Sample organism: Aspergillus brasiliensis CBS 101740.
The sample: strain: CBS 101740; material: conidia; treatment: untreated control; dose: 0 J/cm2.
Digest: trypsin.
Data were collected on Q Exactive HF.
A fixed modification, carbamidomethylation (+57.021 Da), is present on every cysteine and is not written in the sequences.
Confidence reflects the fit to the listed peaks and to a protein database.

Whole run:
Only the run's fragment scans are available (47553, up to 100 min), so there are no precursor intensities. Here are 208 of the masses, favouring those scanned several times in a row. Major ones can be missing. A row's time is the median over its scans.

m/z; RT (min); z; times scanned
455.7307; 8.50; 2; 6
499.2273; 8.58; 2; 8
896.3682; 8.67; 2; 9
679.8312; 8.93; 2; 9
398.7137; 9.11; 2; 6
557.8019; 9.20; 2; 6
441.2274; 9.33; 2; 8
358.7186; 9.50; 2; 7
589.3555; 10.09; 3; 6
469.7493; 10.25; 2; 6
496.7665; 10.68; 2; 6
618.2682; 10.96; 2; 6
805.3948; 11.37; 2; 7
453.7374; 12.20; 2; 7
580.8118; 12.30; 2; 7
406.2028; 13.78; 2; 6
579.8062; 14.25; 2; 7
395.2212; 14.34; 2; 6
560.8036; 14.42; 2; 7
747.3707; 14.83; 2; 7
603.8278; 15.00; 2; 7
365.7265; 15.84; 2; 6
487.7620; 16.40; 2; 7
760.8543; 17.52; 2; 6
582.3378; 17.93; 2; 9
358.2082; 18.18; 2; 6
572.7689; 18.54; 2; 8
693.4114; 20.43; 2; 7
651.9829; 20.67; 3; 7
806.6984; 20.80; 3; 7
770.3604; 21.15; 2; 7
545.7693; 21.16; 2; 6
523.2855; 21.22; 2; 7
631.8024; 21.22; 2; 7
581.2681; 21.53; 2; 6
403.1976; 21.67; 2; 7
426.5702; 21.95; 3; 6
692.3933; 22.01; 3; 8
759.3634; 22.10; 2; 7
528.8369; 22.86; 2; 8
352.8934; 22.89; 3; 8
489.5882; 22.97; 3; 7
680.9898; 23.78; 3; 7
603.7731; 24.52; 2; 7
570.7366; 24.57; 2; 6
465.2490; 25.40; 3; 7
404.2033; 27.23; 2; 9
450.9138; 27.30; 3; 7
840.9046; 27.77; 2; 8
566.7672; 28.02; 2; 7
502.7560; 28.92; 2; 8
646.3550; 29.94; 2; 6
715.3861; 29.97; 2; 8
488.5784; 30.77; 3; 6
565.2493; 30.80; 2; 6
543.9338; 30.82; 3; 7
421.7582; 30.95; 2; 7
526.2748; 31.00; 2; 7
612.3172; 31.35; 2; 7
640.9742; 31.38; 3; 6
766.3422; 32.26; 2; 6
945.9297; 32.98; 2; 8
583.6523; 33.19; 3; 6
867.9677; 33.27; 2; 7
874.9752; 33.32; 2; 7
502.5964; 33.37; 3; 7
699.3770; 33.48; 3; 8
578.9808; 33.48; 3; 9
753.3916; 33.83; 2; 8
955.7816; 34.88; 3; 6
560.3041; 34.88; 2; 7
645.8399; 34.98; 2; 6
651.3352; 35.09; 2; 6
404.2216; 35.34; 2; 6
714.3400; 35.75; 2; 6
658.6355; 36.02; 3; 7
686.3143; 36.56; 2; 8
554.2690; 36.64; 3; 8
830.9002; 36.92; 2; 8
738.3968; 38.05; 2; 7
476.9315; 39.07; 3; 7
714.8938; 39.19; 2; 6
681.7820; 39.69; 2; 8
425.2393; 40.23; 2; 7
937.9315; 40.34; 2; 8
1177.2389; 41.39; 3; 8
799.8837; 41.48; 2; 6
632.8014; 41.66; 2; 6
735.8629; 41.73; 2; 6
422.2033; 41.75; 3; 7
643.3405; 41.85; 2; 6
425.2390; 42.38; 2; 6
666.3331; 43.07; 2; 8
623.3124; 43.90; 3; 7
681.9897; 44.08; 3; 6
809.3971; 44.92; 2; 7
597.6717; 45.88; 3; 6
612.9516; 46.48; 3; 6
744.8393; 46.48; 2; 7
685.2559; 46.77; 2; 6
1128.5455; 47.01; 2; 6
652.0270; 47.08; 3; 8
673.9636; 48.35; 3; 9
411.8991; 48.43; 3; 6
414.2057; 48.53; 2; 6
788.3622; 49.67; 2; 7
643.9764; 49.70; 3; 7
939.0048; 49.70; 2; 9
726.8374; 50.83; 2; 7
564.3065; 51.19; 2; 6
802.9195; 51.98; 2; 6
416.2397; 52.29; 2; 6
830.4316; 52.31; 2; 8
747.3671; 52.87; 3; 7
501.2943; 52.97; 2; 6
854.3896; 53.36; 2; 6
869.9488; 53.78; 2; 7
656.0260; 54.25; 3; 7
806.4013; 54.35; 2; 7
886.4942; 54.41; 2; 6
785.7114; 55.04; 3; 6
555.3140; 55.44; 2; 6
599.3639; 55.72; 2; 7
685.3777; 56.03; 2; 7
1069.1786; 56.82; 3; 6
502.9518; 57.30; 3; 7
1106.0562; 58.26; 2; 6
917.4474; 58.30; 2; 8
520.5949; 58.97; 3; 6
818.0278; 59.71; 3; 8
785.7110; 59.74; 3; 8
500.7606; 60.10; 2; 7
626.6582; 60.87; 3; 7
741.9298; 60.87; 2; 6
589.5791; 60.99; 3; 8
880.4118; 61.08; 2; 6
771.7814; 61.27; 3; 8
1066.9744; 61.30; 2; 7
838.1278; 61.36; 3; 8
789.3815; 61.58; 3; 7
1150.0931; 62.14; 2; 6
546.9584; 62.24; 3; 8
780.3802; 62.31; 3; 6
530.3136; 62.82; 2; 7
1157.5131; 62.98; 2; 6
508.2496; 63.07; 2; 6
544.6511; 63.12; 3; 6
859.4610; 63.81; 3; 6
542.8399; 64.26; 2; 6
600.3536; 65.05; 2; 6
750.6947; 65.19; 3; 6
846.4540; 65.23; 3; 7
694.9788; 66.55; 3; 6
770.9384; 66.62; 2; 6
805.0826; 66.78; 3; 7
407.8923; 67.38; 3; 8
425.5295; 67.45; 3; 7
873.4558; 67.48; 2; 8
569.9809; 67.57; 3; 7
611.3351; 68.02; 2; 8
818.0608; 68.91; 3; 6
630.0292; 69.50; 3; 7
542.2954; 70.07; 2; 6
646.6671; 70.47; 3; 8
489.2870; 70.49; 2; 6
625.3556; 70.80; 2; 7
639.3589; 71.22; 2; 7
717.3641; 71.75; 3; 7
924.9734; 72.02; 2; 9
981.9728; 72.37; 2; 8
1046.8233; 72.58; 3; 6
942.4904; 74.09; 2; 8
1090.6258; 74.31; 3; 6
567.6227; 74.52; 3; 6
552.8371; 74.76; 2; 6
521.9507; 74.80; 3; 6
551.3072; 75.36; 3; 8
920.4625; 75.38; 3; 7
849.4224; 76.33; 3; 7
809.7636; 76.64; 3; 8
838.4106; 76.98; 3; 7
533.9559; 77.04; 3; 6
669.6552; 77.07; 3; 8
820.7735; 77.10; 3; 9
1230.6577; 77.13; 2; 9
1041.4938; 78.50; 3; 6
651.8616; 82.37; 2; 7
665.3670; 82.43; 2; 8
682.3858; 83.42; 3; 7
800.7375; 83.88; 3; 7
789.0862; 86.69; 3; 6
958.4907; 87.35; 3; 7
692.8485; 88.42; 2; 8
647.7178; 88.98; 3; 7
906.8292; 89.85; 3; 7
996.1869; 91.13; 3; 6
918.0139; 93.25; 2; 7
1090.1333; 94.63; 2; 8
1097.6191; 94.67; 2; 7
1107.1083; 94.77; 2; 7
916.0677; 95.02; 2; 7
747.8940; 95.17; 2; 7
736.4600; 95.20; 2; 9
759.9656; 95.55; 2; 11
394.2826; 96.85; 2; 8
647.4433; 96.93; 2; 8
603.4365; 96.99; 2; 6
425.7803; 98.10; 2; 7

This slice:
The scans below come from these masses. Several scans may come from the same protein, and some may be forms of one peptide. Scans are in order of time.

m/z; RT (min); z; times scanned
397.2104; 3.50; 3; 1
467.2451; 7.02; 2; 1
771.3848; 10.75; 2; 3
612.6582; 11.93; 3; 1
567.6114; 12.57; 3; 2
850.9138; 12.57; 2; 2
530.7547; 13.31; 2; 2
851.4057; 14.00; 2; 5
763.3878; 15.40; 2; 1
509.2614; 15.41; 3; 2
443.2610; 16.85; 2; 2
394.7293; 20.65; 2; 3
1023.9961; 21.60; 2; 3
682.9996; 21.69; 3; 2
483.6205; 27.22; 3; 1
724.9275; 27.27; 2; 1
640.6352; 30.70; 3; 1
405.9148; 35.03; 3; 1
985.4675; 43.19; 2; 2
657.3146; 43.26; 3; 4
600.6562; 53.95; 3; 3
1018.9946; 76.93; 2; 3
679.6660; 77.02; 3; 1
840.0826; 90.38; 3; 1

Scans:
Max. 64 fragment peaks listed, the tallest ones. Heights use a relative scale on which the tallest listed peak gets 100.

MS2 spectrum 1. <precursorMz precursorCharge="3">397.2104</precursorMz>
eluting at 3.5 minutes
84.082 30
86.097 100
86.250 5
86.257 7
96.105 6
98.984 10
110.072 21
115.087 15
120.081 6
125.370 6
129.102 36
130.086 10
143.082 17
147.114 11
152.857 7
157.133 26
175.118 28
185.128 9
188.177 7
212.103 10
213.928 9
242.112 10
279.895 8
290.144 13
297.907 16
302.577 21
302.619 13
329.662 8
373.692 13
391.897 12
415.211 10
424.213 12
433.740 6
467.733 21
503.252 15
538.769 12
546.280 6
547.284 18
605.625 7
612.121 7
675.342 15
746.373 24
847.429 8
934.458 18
Call: IAASTAQKEDR
Assignment confidence: high, 99%
From: Uncharacterized protein (ASPBRDRAFT_119451, A0A1L9USW0)
Fragment assignments: imm. L/I 86.097, imm. K-NH3 84.082, y1 175.118, a2 157.133, y6 746.373, y8^2 467.733, y4 547.284, y8 934.458, internal AA 143.082, y9^2 503.252, internal AA-CO 115.087, y5 675.342, y6^2 373.692, y2 290.144, y10^2 538.769, y7^2 424.213, y7-H2O^2 415.211, b2 185.128, y7 847.429, y5-NH3^2 329.662

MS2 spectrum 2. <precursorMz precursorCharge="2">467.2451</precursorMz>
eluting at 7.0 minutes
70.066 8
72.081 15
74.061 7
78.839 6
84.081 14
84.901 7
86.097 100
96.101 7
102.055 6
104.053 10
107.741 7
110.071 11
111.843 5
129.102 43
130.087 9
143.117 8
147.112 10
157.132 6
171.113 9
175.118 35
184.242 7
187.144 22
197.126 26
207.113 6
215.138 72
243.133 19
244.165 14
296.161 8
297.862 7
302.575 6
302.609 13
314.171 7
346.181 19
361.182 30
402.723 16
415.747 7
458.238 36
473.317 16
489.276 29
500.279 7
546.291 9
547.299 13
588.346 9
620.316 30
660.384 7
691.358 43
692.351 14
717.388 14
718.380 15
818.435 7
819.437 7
Call: ELAMKGER
Assignment confidence: high, 99%
From: Uncharacterized protein (ASPBRDRAFT_119451, A0A1L9USW0)
Fragment assignments: imm. L/I 86.097, a2 215.138, y6 691.358, prec-H2O^2 458.238, y1 175.118, y3 361.182, y5 620.316, y4 489.276, y6^2 346.181, b2 243.133, y7^2 402.723, imm. K-NH3 84.081, imm. M 104.053, b3-H2O 296.161, b3 314.171, a1 102.055

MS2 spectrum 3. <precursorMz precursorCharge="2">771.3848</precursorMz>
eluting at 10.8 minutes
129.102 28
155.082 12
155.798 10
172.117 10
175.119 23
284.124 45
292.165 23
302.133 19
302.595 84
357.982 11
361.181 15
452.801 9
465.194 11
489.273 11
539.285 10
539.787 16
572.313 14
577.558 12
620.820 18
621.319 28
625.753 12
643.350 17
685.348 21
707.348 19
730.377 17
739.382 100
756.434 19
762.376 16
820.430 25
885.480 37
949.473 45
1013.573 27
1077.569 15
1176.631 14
Compared with scan 2, this peptide measures about 608.28 Da heavier. Shared peaks include scan 2's y1, y3 and y4.
Call: ATEYKELAM[Oxidation]KGER
Assignment confidence: high, 99%
From: Uncharacterized protein (ASPBRDRAFT_119451, A0A1L9USW0)
Fragment assignments: prec-CH4SO^2 739.382, b3-H2O 284.124, y8 949.473, y8-CH4SO 885.480, y10^2 13C 621.319, y9-CH4SO 1013.573, y7 820.430, y1 175.119, y11^2 685.348, b3 302.133, y6 707.348, y7-CH4SO 756.434, y10^2 620.820, y6-CH4SO 643.350, prec-H2O^2 762.376, y9 1077.569, y3 361.181, y5-CH4SO 572.313, y10-CH4SO 1176.631, b2-H2O 155.082, y4 489.273, b4 465.194, y9^2 539.285

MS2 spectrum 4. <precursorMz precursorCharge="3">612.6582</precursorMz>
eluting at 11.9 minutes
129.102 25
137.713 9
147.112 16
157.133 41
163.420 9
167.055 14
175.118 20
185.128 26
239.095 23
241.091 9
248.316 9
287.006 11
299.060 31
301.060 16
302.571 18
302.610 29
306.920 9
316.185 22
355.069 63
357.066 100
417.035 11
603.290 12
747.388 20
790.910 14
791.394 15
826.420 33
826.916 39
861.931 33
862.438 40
Compared with scan 1, the neutral mass is about 646.34 Da heavier. Recurring here: scan 1's b2. Shifted by that mass, divided by the ion's charge: scan 1's y7^2 to 747.388 (y12^2 here), y9^2 to 826.420 (y14^2 here), y10^2 to 861.931 (y15^2 here).
Call: IAASTAQKEDRQNYIK
Assignment confidence: fairly high, 90%
From: Uncharacterized protein (ASPBRDRAFT_119451, A0A1L9USW0)
Fragment assignments: a2 157.133, y15^2 13C 862.438, y14^2 13C 826.916, y15^2 861.931, y14^2 826.420, b2 185.128, y1-H2O 129.102, y12^2 747.388, y1 147.112

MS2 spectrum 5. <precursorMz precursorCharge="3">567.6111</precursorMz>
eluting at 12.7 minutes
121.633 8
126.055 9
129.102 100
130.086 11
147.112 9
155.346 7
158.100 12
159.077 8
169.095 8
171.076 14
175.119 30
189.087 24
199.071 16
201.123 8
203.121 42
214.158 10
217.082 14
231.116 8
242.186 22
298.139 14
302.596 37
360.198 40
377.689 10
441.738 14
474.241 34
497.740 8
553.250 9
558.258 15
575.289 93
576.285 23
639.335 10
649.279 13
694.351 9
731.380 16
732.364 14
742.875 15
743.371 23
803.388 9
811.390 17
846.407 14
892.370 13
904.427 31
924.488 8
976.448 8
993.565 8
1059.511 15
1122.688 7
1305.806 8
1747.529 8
Call: ESPAEKGGVDGVTNGGAR
Assignment confidence: high, 99%
From: Uncharacterized protein (ASPBRDRAFT_119451, A0A1L9USW0)
Fragment assignments: y6 575.289, y4 360.198, y5 474.241, y1 175.119, a2 189.087, y16^2 13C 743.371, y8 731.380, b2-H2O 199.071, y6-NH3 558.258, y16^2 742.875, y12 1059.511, internal PAE 298.139, y9 846.407, b2 217.082, y15^2 694.351

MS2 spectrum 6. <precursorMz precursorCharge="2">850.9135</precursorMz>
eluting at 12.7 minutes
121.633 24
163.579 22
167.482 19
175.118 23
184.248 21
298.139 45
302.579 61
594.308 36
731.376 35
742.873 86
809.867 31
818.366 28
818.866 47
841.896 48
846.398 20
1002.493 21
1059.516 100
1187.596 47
The same neutral mass as scan 5, in a different charge state and at about the same time. Recurring here: that scan's y1, y8, y9, y12 and y16^2.
Call: ESPAEKGGVDGVTNGGAR
Assignment confidence: fairly high, 90%
From: Uncharacterized protein (ASPBRDRAFT_119451, A0A1L9USW0)
Fragment assignments: y12 1059.516, y16^2 742.873, prec-H2O^2 841.896, y13 1187.596, internal PAE 298.139, y13^2 594.308, y8 731.376, y1 175.118, y11 1002.493, y9 846.398

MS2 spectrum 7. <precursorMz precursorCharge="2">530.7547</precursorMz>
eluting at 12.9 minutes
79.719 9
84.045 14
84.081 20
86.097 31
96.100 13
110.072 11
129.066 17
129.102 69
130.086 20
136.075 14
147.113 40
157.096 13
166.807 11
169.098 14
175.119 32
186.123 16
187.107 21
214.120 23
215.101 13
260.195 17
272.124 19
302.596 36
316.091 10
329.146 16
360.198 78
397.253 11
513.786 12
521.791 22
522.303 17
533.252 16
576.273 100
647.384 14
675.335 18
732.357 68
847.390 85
Call: GGVDGVTN[Deamidated]GGAR
Assignment confidence: high, 98%
From: Uncharacterized protein (ASPBRDRAFT_119451, A0A1L9USW0)
Fragment assignments: y6 576.273, y9 847.390, y4 360.198, internal GV-CO 129.102, y8 732.357, y1 175.119, b3 214.120, internal VD-CO 187.107, internal GVD 272.124, y7 675.335, internal GA 129.066, b4 329.146, a3 186.123, internal GV 157.096, internal VD 215.101

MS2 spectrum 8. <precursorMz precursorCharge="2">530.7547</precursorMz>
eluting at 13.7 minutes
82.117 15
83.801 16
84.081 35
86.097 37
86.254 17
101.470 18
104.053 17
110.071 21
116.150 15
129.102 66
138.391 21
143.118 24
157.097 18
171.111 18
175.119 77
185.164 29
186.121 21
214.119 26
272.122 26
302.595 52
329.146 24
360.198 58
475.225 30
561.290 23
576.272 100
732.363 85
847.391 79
The same precursor as scan 7. Recurring here: scan 7's b3, b4, y1, y4, y6, y8 and y9.
Call: GGVDGVTN[Deamidated]GGAR
Assignment confidence: high, 99%
From: Uncharacterized protein (ASPBRDRAFT_119451, A0A1L9USW0)
Fragment assignments: y6 576.272, y8 732.363, y9 847.391, y1 175.119, internal GV-CO 129.102, y4 360.198, y5 475.225, internal GVD 272.122, b3 214.119, b4 329.146, a3 186.121, internal GV 157.097

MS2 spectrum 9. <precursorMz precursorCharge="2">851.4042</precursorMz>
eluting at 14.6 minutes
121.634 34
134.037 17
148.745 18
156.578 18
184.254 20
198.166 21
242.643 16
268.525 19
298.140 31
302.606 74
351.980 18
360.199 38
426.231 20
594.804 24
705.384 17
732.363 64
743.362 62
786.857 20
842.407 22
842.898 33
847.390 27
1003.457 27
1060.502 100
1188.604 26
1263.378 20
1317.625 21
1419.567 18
Relative to scan 6, this peptide measures about 0.98 Da heavier. Moved by the same mass, divided by the ion's charge: scan 6's y8 to 732.363, y9 to 847.390, y12 to 1060.502, y13^2 to 594.804, y16^2 to 743.362.
Call: ESPAEKGGVDGVTN[Deamidated]GGAR
Assignment confidence: fairly high, 90%
From: Uncharacterized protein (ASPBRDRAFT_119451, A0A1L9USW0)
Fragment assignments: y12 1060.502, y8 732.363, y16^2 743.362, y4 360.199, prec-NH3^2 842.898, internal PAE 298.140, y9 847.390, y13 1188.604, y13^2 594.804, prec-H2O^2 842.407, y14 1317.625, internal PAEK 426.231

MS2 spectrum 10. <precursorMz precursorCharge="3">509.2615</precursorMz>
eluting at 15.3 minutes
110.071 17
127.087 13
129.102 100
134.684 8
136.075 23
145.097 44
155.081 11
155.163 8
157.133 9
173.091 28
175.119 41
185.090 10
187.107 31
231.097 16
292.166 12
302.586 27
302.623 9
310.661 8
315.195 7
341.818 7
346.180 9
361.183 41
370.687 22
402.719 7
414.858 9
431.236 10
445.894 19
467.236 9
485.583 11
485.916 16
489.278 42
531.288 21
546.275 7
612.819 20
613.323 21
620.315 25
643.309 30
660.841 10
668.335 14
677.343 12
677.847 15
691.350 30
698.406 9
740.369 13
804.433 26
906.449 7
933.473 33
Compared with scan 3, the neutral mass is about 15.99 Da lighter. The peaks in common include scan 3's y1, y3 and y4. Moved by the same mass, divided by the ion's charge: that scan's y6 to 691.350, y7 to 804.433, y8 to 933.473, y9^2 to 531.288, y10^2 to 612.819.
Call: ATEYKELAMKGER
Assignment confidence: high, 99%
From: Uncharacterized protein (ASPBRDRAFT_119451, A0A1L9USW0)
Fragment assignments: a2 145.097, y4 489.278, y3 361.183, y1 175.119, y8 933.473, y6 691.350, b2 173.091, y7 804.433, y5 620.315, imm. Y 136.075, y9^2 531.288, y10^2 13C 613.323, y10^2 612.819, internal TE 231.097, y11^2 13C 677.847, y11-H2O^2 668.335, y11^2 677.343, internal YK 292.166, b2-H2O 155.081, y8^2 467.236, y6^2 346.180, y5^2 310.661, b8 906.449, y7^2 402.719

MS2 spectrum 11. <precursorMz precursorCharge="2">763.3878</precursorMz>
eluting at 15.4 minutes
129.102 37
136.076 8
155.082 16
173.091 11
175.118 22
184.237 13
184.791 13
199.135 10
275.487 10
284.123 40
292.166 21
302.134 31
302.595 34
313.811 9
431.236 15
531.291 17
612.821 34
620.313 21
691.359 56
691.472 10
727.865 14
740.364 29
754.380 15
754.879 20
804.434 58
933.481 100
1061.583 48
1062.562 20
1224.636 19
Same neutral mass as scan 10, in a different charge state and at about the same time. Shared peaks include scan 10's b2, y1, y5, y6, y7, y8, y9^2 and y10^2.
Call: ATEYKELAMKGER
Assignment confidence: high, 99%
From: Uncharacterized protein (ASPBRDRAFT_119451, A0A1L9USW0)
Fragment assignments: y8 933.481, y7 804.434, y6 691.359, y9 1061.583, b3-H2O 284.123, y10^2 612.821, b3 302.134, y1 175.118, y5 620.313, internal YK 292.166, prec-NH3^2 754.879, y10 1224.636, y9^2 531.291, b2-H2O 155.082, prec-H2O^2 754.380, y12^2 727.865, b2 173.091, imm. Y 136.076

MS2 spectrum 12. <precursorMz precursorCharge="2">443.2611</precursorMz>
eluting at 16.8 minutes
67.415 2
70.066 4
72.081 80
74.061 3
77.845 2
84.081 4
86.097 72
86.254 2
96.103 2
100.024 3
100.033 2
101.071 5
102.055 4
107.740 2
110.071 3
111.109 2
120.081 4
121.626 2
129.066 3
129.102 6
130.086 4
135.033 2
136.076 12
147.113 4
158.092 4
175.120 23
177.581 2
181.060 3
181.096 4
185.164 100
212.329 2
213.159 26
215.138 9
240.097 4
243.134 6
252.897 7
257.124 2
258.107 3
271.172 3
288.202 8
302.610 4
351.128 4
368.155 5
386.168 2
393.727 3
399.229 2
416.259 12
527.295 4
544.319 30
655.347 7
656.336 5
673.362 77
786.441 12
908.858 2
Call: VIEQQIR
Assignment confidence: high, 99%
From: Uncharacterized protein (ASPBRDRAFT_119451, A0A1L9USW0)
Fragment assignments: a2 185.164, imm. V 72.081, y5 673.362, imm. L/I 86.097, y4 544.319, b2 213.159, y1 175.120, y6 786.441, y3 416.259, internal IE-CO 215.138, y2 288.202, y5-H2O 655.347, internal IE 243.134, y5-NH3 656.336, imm. Q 101.071, internal EQQ-H2O 368.155, y4-NH3 527.295, internal EQ-H2O 240.097, y1-NH3 158.092, imm. E 102.055, y6^2 393.727, y2-NH3 271.172, internal EQ 258.107, internal QQ 257.124, internal EQQ 386.168

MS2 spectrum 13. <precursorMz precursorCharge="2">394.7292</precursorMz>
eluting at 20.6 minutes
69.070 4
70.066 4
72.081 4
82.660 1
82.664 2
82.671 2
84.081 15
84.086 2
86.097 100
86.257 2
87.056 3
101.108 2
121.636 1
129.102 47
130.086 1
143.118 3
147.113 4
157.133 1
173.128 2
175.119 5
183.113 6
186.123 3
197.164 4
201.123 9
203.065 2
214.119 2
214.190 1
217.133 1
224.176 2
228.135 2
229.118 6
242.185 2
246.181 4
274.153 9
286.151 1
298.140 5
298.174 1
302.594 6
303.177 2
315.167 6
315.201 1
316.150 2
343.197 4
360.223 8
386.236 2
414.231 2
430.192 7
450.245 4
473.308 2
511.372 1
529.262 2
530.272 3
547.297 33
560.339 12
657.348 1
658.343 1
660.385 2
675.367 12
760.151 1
Call: IDSLNVK
Assignment confidence: high, 99%
From: Uncharacterized protein (ASPBRDRAFT_119451, A0A1L9USW0)
Fragment assignments: imm. L/I 86.097, y1-H2O 129.102, imm. K-NH3 84.081, y6 675.367, y5 560.339, a2 201.123, y3 360.223, internal DSLN 430.192, internal SLN 315.167, b2 229.118, b3-H2O 298.140, imm. V 72.081, y2 246.181, y1 147.113, y3-NH3 343.197, internal NV-CO 186.123, imm. N 87.056, imm. K 101.108, internal LN 228.135, b3 316.150, y4 473.308, internal NV 214.119, internal DS 203.065, internal SLNV 414.231, y1-NH3 130.086, y6-NH3 658.343

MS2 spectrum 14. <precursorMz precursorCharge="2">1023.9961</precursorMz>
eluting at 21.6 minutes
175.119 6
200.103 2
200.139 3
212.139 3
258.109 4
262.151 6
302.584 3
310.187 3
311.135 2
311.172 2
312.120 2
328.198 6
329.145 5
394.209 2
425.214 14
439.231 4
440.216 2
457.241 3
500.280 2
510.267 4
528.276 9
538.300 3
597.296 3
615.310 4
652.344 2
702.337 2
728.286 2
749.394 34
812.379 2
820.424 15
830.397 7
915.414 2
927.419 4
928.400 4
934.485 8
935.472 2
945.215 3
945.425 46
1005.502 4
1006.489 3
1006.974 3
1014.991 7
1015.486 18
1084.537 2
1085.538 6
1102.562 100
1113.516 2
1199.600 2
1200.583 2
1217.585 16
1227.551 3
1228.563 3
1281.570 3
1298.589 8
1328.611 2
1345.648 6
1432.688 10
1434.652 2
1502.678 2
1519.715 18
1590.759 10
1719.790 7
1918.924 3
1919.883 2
Call: KAQEASSQDPANAPNIYSR
Assignment confidence: high, 99%
From: Uncharacterized protein (ASPBRDRAFT_119451, A0A1L9USW0)
Fragment assignments: y10 1102.562, b9 945.425, y6 749.394, prec-NH3^2 1015.486, y14 1519.715, y11 1217.585, y7 820.424, y3 425.214, y13 1432.688, y15 1590.759, b5 528.276, y8 934.485, b13 1298.589, b8 830.397, prec-H2O^2 1014.991, y16 1719.790, b3 328.198, y2 262.151, y12 1345.648, y1 175.119, y10-NH3 1085.538, internal AQE 329.145, y9 1005.502, b9-H2O 927.419, b5-H2O 510.267, b9-NH3 928.400, b6 615.310, internal QE 258.109, b4-H2O 439.231, b6-H2O 597.296, b12 13C 1228.563, b12 1227.551, b2 200.139, b3-H2O 310.187, b13-NH3 1281.570, b4 457.241, y4 538.300, b7 702.337, internal AQ 200.103, y14-NH3 1502.678, b8-H2O 812.379, y5 652.344, a5 500.280, y12-NH3 1328.611, b11 1113.516, internal AQE-H2O 311.135, y10-H2O 1084.537, b3-NH3 311.172, y17-H2O^2 915.414, b4-NH3 440.216

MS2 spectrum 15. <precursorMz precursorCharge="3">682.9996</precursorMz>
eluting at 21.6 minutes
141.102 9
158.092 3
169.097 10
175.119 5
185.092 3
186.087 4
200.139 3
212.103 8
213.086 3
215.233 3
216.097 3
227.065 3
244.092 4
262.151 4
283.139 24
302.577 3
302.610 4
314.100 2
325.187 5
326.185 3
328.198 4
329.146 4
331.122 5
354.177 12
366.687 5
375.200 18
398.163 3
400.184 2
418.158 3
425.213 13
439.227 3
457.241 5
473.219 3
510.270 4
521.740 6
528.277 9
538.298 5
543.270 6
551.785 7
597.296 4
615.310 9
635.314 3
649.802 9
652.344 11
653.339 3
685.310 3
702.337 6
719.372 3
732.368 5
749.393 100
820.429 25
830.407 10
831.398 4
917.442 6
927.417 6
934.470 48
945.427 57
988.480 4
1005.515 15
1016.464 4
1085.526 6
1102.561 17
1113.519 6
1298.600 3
Same neutral mass as scan 14, at another charge and at about the same time. The peaks in common include that scan's y3, y4, y5, y6, y7, y8, y9 and y10.
Call: KAQEASSQDPANAPNIYSR
Assignment confidence: high, 99%
From: Uncharacterized protein (ASPBRDRAFT_119451, A0A1L9USW0)
Fragment assignments: y6 749.393, b9 945.427, y8 934.470, y7 820.429, internal PAN 283.139, y6^2 375.200, y10 1102.561, y9 1005.515, y3 425.213, internal PANA 354.177, y5 652.344, internal PA 169.097, b8 830.407, b6 615.310, b5 528.277, internal PA-CO 141.102, b13^2 649.802, internal PN 212.103, y10^2 551.785, b7 702.337, y8-NH3 917.442, y10-NH3 1085.526, b10^2 521.740, y10-NH3^2 543.270, b9-H2O 927.417, b11 1113.519, internal PNI 325.187, y6-NH3^2 366.687, b4 457.241, y4 538.298, y6-NH3 732.368, y1 175.119, internal SQD 331.122, b5-H2O 510.270, b3 328.198, y9-NH3 988.480, internal QD 244.092, b6-H2O 597.296, internal AQE 329.146, y2 262.151, internal AN 186.087, b4-H2O 439.227, b9^2 473.219, y1-NH3 158.092, internal SSQD 418.158, internal DP-CO 185.092, b13 1298.600, b2 200.139, internal DPAN 398.163, b7-NH3 685.310, internal DP 213.086, y5-NH3 635.314, internal SQ 216.097, internal AQEA 400.184

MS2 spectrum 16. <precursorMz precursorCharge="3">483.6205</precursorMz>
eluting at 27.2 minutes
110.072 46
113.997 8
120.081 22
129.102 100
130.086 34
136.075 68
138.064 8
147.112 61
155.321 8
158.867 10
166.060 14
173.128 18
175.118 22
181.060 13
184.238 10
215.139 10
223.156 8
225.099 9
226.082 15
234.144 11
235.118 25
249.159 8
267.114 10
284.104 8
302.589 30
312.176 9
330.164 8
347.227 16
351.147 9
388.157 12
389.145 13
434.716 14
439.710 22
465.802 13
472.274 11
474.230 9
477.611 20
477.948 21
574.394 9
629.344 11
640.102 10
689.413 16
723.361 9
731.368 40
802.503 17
Call: QNYIKLDKVTVK
Assignment confidence: high, 99%
From: Uncharacterized protein (ASPBRDRAFT_119451, A0A1L9USW0)
Fragment assignments: y1-H2O 129.102, imm. Y 136.075, y1 147.112, y1-NH3 130.086, prec-NH3^3 477.948, prec-H2O^3 477.611, y7 802.503, y3 347.227, y6 689.413, b2-NH3 226.082, b3-NH3 389.145, y8^2 465.802, b3-H2O 388.157, b5-H2O 629.344, y4-NH3^2 215.139, y5 574.394, b2-H2O 225.099

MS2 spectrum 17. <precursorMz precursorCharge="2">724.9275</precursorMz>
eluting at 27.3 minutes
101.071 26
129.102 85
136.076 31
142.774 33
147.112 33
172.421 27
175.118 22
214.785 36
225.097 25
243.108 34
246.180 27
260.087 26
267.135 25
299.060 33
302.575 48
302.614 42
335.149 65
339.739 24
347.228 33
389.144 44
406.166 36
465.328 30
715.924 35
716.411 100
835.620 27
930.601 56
Call: QNYIKLDKVTVK
Assignment confidence: high, 99%
From: Uncharacterized protein (ASPBRDRAFT_119451, A0A1L9USW0)
Fragment assignments: prec-NH3^2 716.411, y1-H2O 129.102, y8 930.601, b3-NH3 389.144, b3 406.166, prec-H2O^2 715.924, b2 243.108, y1 147.112, y3 347.228, imm. Y 136.076, y2 246.180, a1 101.071, b2-H2O 225.097

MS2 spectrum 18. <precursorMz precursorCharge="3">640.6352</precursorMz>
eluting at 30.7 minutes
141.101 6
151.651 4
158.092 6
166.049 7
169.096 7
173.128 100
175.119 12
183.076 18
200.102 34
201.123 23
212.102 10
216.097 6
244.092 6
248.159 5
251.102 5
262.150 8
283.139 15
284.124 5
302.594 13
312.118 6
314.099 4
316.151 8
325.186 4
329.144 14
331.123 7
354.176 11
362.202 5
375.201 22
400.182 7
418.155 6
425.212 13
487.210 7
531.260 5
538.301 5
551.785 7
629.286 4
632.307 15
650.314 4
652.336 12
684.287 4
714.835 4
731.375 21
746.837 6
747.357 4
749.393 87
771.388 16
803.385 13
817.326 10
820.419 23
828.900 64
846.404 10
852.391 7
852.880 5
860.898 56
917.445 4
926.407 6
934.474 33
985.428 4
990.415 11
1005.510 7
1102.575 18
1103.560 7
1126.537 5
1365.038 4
Call: AQEASSQDPANAPNIYSR picked at isotope +1
Assignment confidence: high, 99%
From: Uncharacterized protein (ASPBRDRAFT_119451, A0A1L9USW0)
Fragment assignments: y6 749.393, b2 200.102, y8 934.474, y7 820.419, y6^2 375.201, y6-H2O 731.375, y10 1102.575, b2-NH3 183.076, internal PAN 283.139, b3 329.144, y3 425.212, y1 175.119, y5 652.336, internal PANA 354.176, internal PN 212.102, b8 817.326, y2 262.150, internal SQD 331.123, y9 1005.510, b5 487.210, y10^2 551.785, b4 400.182, internal PA 169.096, b3-NH3 312.118, internal PA-CO 141.101, internal SQ 216.097, internal SSQD 418.155, internal QD 244.092, y1-NH3 158.092, y4 538.301, internal YS 251.102, internal DPA 284.124, b7-H2O 684.287, internal PNI 325.186, b10 985.428, y8-NH3 917.445

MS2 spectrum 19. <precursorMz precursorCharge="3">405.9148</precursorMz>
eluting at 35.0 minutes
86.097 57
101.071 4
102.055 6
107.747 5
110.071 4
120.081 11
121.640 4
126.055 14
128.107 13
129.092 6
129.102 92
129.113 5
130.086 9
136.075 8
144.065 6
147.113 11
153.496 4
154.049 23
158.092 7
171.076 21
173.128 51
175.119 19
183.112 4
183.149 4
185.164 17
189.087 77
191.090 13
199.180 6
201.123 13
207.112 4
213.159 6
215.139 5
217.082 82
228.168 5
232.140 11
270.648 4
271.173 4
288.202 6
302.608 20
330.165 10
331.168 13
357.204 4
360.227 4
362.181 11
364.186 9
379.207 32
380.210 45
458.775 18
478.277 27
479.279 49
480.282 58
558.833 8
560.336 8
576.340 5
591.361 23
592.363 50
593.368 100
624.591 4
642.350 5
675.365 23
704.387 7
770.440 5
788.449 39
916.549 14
Relative to scan 13, the neutral mass is about 427.28 Da heavier. Recurring here: scan 13's y1, y3, y5 and y6.
Call: VTVKIDSLNVK
Assignment confidence: high, 99%
From: Uncharacterized protein (ASPBRDRAFT_119451, A0A1L9USW0)
Fragment assignments: y1-H2O 129.102, imm. L/I 86.097, a2 173.128, y7 788.449, y6 675.365, y8^2 458.775, y8 916.549, b2 201.123, y1 147.113, y1-NH3 130.086, y10^2 558.833, y5 560.336, y2-H2O 228.168, y7-H2O 770.440, y3 360.227, b2-H2O 183.112

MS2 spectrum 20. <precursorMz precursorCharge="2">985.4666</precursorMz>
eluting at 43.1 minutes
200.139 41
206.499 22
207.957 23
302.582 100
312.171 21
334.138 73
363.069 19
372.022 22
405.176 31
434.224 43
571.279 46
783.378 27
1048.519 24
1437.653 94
Call: DAFAKGDAFAYEIHSEAK
Assignment confidence: fairly high, 90%
From: Uncharacterized protein (ASPBRDRAFT_119451, A0A1L9USW0)
Fragment assignments: y13 1437.653, b3 334.138, y5 571.279, y4 434.224, y2-H2O 200.139, b4 405.176, y14^2 783.378

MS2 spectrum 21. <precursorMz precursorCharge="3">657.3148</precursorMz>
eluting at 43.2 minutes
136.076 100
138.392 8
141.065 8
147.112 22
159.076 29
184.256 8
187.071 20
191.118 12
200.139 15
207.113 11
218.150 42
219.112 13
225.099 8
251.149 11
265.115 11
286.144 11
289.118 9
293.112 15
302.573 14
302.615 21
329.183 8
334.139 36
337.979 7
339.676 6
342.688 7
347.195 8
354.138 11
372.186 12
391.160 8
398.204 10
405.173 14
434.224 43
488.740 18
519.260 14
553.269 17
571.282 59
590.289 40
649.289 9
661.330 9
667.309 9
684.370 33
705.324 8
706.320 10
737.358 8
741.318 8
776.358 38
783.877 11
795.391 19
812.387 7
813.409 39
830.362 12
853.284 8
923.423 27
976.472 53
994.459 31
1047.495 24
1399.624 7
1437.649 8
Same neutral mass as scan 20, in a different charge state and at about the same time. The peaks in common include scan 20's b3, b4, y4, y5 and y13.
Call: DAFAKGDAFAYEIHSEAK
Assignment confidence: high, 99%
From: Uncharacterized protein (ASPBRDRAFT_119451, A0A1L9USW0)
Fragment assignments: imm. Y 136.076, y5 571.282, y8 976.472, y4 434.224, y2 218.150, b6 590.289, y7 813.409, b8 776.358, b3 334.139, y6 684.370, b10 994.459, a2 159.076, b9 923.423, y1 147.112, b2 187.071, y7-H2O 795.391, y8^2 488.740, y5-H2O 553.269, y2-H2O 200.139, internal YE 293.112, b4 405.173, internal AF 219.112, internal AKGD 372.186, internal AF-CO 191.118, y5^2 286.144, internal YE-CO 265.115, internal IH 251.149, internal HSE 354.138, y7-H2O^2 398.204, y13 1437.649, internal HS 225.099, b7 705.324, y3-H2O 329.183, internal GDAF 391.160, y3 347.195, y6^2 342.688

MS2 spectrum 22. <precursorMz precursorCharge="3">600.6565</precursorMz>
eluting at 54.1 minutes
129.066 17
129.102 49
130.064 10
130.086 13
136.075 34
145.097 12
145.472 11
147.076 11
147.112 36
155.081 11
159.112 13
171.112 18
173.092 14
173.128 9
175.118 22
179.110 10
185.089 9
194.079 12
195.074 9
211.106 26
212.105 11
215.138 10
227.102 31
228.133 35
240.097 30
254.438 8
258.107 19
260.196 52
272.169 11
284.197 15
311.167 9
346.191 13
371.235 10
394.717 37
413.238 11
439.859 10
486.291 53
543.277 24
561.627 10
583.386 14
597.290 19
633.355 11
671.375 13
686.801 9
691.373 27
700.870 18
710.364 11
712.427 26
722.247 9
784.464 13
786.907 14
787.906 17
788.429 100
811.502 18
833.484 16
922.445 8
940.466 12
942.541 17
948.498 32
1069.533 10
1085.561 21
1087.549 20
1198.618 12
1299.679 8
Call: VQTATTLHDSLFPEIK
Assignment confidence: high, 99%
From: Uncharacterized protein (ASPBRDRAFT_119451, A0A1L9USW0)
Fragment assignments: y4 486.291, y2 260.196, y1-H2O 129.102, y1 147.112, b2 228.133, y8 948.498, b2-NH3 211.106, y9^2 543.277, y9 1085.561, y12^2 700.870, y7 833.484, y14^2 786.907, y1-NH3 130.086, y10 1198.618, y5 633.355, y3-H2O 371.235, b3-H2O 311.167, y11 1299.679

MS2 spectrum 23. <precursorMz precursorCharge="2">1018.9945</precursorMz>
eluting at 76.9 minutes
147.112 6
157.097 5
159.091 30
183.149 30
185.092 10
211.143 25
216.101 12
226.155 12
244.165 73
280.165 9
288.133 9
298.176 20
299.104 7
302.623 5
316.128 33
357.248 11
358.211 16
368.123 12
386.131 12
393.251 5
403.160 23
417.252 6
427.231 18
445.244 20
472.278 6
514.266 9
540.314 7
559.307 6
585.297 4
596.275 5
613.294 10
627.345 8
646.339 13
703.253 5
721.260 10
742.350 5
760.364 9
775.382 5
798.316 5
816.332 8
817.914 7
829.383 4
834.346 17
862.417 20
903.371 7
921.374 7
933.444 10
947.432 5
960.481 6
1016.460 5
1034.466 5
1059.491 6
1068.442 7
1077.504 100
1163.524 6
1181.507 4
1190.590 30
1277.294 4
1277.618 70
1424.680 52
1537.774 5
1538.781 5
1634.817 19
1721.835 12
Call: WESPIFSIGSASESSDIPK
Assignment confidence: high, 99%
From: Uncharacterized protein (ASPBRDRAFT_119451, A0A1L9USW0)
Fragment assignments: y11 1077.504, y2 244.165, y13 1277.618, y14 1424.680, b2 316.128, y12 1190.590, internal PI-CO 183.149, imm. W 159.091, internal PI 211.143, b3 403.160, y8 862.417, internal SPI 298.176, internal SPIF 445.244, y16 1634.817, internal PIF 358.211, y6 646.339, y2-H2O 226.155, y3 357.248, internal SP 185.092, b5 613.294, y9 933.444, b6 760.364, a2 288.133, internal SPI-H2O 280.165, y16^2 817.914, y1 147.112, b8 960.481, y4 472.278, y11-H2O 1059.491, y5 559.307, b6-H2O 742.350, internal SP-CO 157.097, y7 775.382, y15 13C 1538.781, y15 1537.774, a5 585.297, b7-H2O 829.383

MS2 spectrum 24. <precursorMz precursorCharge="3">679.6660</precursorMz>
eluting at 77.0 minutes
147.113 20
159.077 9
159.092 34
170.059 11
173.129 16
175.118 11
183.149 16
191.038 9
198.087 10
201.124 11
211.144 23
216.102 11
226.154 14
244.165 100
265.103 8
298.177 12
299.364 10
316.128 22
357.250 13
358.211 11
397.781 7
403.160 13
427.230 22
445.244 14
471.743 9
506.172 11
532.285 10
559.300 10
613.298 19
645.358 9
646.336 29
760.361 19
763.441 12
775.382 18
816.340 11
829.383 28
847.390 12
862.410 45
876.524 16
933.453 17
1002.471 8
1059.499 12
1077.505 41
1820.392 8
The same neutral mass as scan 23, in a different charge state and at about the same time. Shared peaks include that scan's y2, y3, y5, y6, y7, y8, y9 and y11.
Call: WESPIFSIGSASESSDIPK
Assignment confidence: high, 99%
From: Uncharacterized protein (ASPBRDRAFT_119451, A0A1L9USW0)
Fragment assignments: y2 244.165, y8 862.410, y11 1077.505, imm. W 159.092, y6 646.336, b7-H2O 829.383, internal PI 211.144, b2 316.128, y1 147.113, b5 613.298, b6 760.361, y7 775.382, y9 933.453, internal PI-CO 183.149, internal SI-CO 173.129, y2-H2O 226.154, internal SPIF 445.244, y3 357.250, b3 403.160, y11-H2O 1059.499, internal SPI 298.177, b7 847.390, internal PIF 358.211, internal SI 201.124, y5 559.300, internal SA 159.077, y10-H2O 1002.471

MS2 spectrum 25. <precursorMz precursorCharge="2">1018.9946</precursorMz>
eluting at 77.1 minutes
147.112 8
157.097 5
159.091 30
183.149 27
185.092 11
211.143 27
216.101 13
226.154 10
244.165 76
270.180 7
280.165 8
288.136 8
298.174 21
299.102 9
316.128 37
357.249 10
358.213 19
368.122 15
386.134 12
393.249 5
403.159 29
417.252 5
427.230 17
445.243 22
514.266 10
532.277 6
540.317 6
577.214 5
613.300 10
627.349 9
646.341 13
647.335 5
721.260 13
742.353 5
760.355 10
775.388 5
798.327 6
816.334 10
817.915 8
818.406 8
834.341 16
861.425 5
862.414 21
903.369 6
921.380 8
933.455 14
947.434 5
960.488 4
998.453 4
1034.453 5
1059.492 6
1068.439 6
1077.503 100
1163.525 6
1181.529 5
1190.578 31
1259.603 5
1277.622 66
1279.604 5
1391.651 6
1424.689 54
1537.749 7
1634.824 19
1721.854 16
Same precursor as scan 23 and at about the same time. The peaks in common include that scan's y8, y9, y11, y12, y13, y14, y16 and y16^2.
Call: WESPIFSIGSASESSDIPK
Assignment confidence: high, 99%
From: Uncharacterized protein (ASPBRDRAFT_119451, A0A1L9USW0)
Fragment assignments: y11 1077.503, y2 244.165, y13 1277.622, y14 1424.689, b2 316.128, y12 1190.578, imm. W 159.091, b3 403.159, internal PI-CO 183.149, internal PI 211.143, internal SPIF 445.243, y8 862.414, internal SPI 298.174, internal PIF 358.213, y16 1634.824, y17 1721.854, y9 933.455, y6 646.341, internal SP 185.092, b5 613.300, y2-H2O 226.154, b6 760.355, y3 357.249, internal SPI-H2O 280.165, y1 147.112, a2 288.136, y16^2 817.915, y11-H2O 1059.492, b13 1391.651, y13-H2O 1259.603, y7 775.388, internal SP-CO 157.097, y17^2 861.425, b6-H2O 742.353, b8 960.488

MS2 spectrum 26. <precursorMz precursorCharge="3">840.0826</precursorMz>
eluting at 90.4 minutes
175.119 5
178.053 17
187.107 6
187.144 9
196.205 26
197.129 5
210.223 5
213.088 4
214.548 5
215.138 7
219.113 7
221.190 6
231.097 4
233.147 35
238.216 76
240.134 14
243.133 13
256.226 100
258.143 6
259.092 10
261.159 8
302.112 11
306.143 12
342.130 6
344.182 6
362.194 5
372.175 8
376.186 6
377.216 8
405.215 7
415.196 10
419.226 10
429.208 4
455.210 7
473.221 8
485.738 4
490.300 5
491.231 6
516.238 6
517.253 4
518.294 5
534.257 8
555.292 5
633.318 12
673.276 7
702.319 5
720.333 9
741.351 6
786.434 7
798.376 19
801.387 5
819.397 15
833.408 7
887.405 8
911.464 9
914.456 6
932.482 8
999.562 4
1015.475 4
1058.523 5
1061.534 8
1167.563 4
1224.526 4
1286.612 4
Call: QGFPAITDTGIMDIFLGGEGFGFK
Assignment confidence: low, 60%
From: Uncharacterized protein (ASPBRDRAFT_119451, A0A1L9USW0), if the peptide is right
Fragment assignments: y8 798.376, y9 911.464, y7 741.351, y5 555.292, y10 1058.523

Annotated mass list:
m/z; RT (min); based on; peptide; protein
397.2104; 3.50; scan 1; IAASTAQKEDR; Uncharacterized protein (A0A1L9USW0)
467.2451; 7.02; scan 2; ELAMKGER; Uncharacterized protein (A0A1L9USW0)
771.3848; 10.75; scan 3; ATEYKELAM[Oxidation]KGER; Uncharacterized protein (A0A1L9USW0)
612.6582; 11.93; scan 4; IAASTAQKEDRQNYIK; Uncharacterized protein (A0A1L9USW0)
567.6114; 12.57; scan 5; ESPAEKGGVDGVTNGGAR; Uncharacterized protein (A0A1L9USW0)
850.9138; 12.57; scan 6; ESPAEKGGVDGVTNGGAR; Uncharacterized protein (A0A1L9USW0)
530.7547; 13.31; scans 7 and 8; GGVDGVTN[Deamidated]GGAR; Uncharacterized protein (A0A1L9USW0)
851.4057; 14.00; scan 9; ESPAEKGGVDGVTN[Deamidated]GGAR; Uncharacterized protein (A0A1L9USW0)
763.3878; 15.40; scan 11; ATEYKELAMKGER; Uncharacterized protein (A0A1L9USW0)
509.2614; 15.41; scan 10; ATEYKELAMKGER; Uncharacterized protein (A0A1L9USW0)
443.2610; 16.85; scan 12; VIEQQIR; Uncharacterized protein (A0A1L9USW0)
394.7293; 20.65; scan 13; IDSLNVK; Uncharacterized protein (A0A1L9USW0)
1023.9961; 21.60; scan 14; KAQEASSQDPANAPNIYSR; Uncharacterized protein (A0A1L9USW0)
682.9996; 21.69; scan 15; KAQEASSQDPANAPNIYSR; Uncharacterized protein (A0A1L9USW0)
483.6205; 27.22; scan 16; QNYIKLDKVTVK; Uncharacterized protein (A0A1L9USW0)
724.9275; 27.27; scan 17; QNYIKLDKVTVK; Uncharacterized protein (A0A1L9USW0)
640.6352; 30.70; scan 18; AQEASSQDPANAPNIYSR picked at isotope +1; Uncharacterized protein (A0A1L9USW0)
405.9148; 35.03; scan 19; VTVKIDSLNVK; Uncharacterized protein (A0A1L9USW0)
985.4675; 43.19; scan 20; DAFAKGDAFAYEIHSEAK; Uncharacterized protein (A0A1L9USW0)
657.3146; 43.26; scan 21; DAFAKGDAFAYEIHSEAK; Uncharacterized protein (A0A1L9USW0)
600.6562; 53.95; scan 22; VQTATTLHDSLFPEIK; Uncharacterized protein (A0A1L9USW0)
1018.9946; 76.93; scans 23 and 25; WESPIFSIGSASESSDIPK; Uncharacterized protein (A0A1L9USW0)
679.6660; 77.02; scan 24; WESPIFSIGSASESSDIPK; Uncharacterized protein (A0A1L9USW0)
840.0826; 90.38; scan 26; QGFPAITDTGIMDIFLGGEGFGFK (uncertain); Uncharacterized protein (A0A1L9USW0), if the peptide is right

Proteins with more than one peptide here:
- Scans 1, 2, 3, 4, 5, 6, 7, 8, 9, 10, 11, 12, 13, 14, 15, 16, 17, 18, 19, 20, 21, 22, 23, 24 and 25: 15 peptides of Uncharacterized protein (ASPBRDRAFT_119451, A0A1L9USW0). These scans cover residues 600-629, 657-700, 726-741, 750-781 and 790-807 of its 909 residues. Scan 26 may belong here too.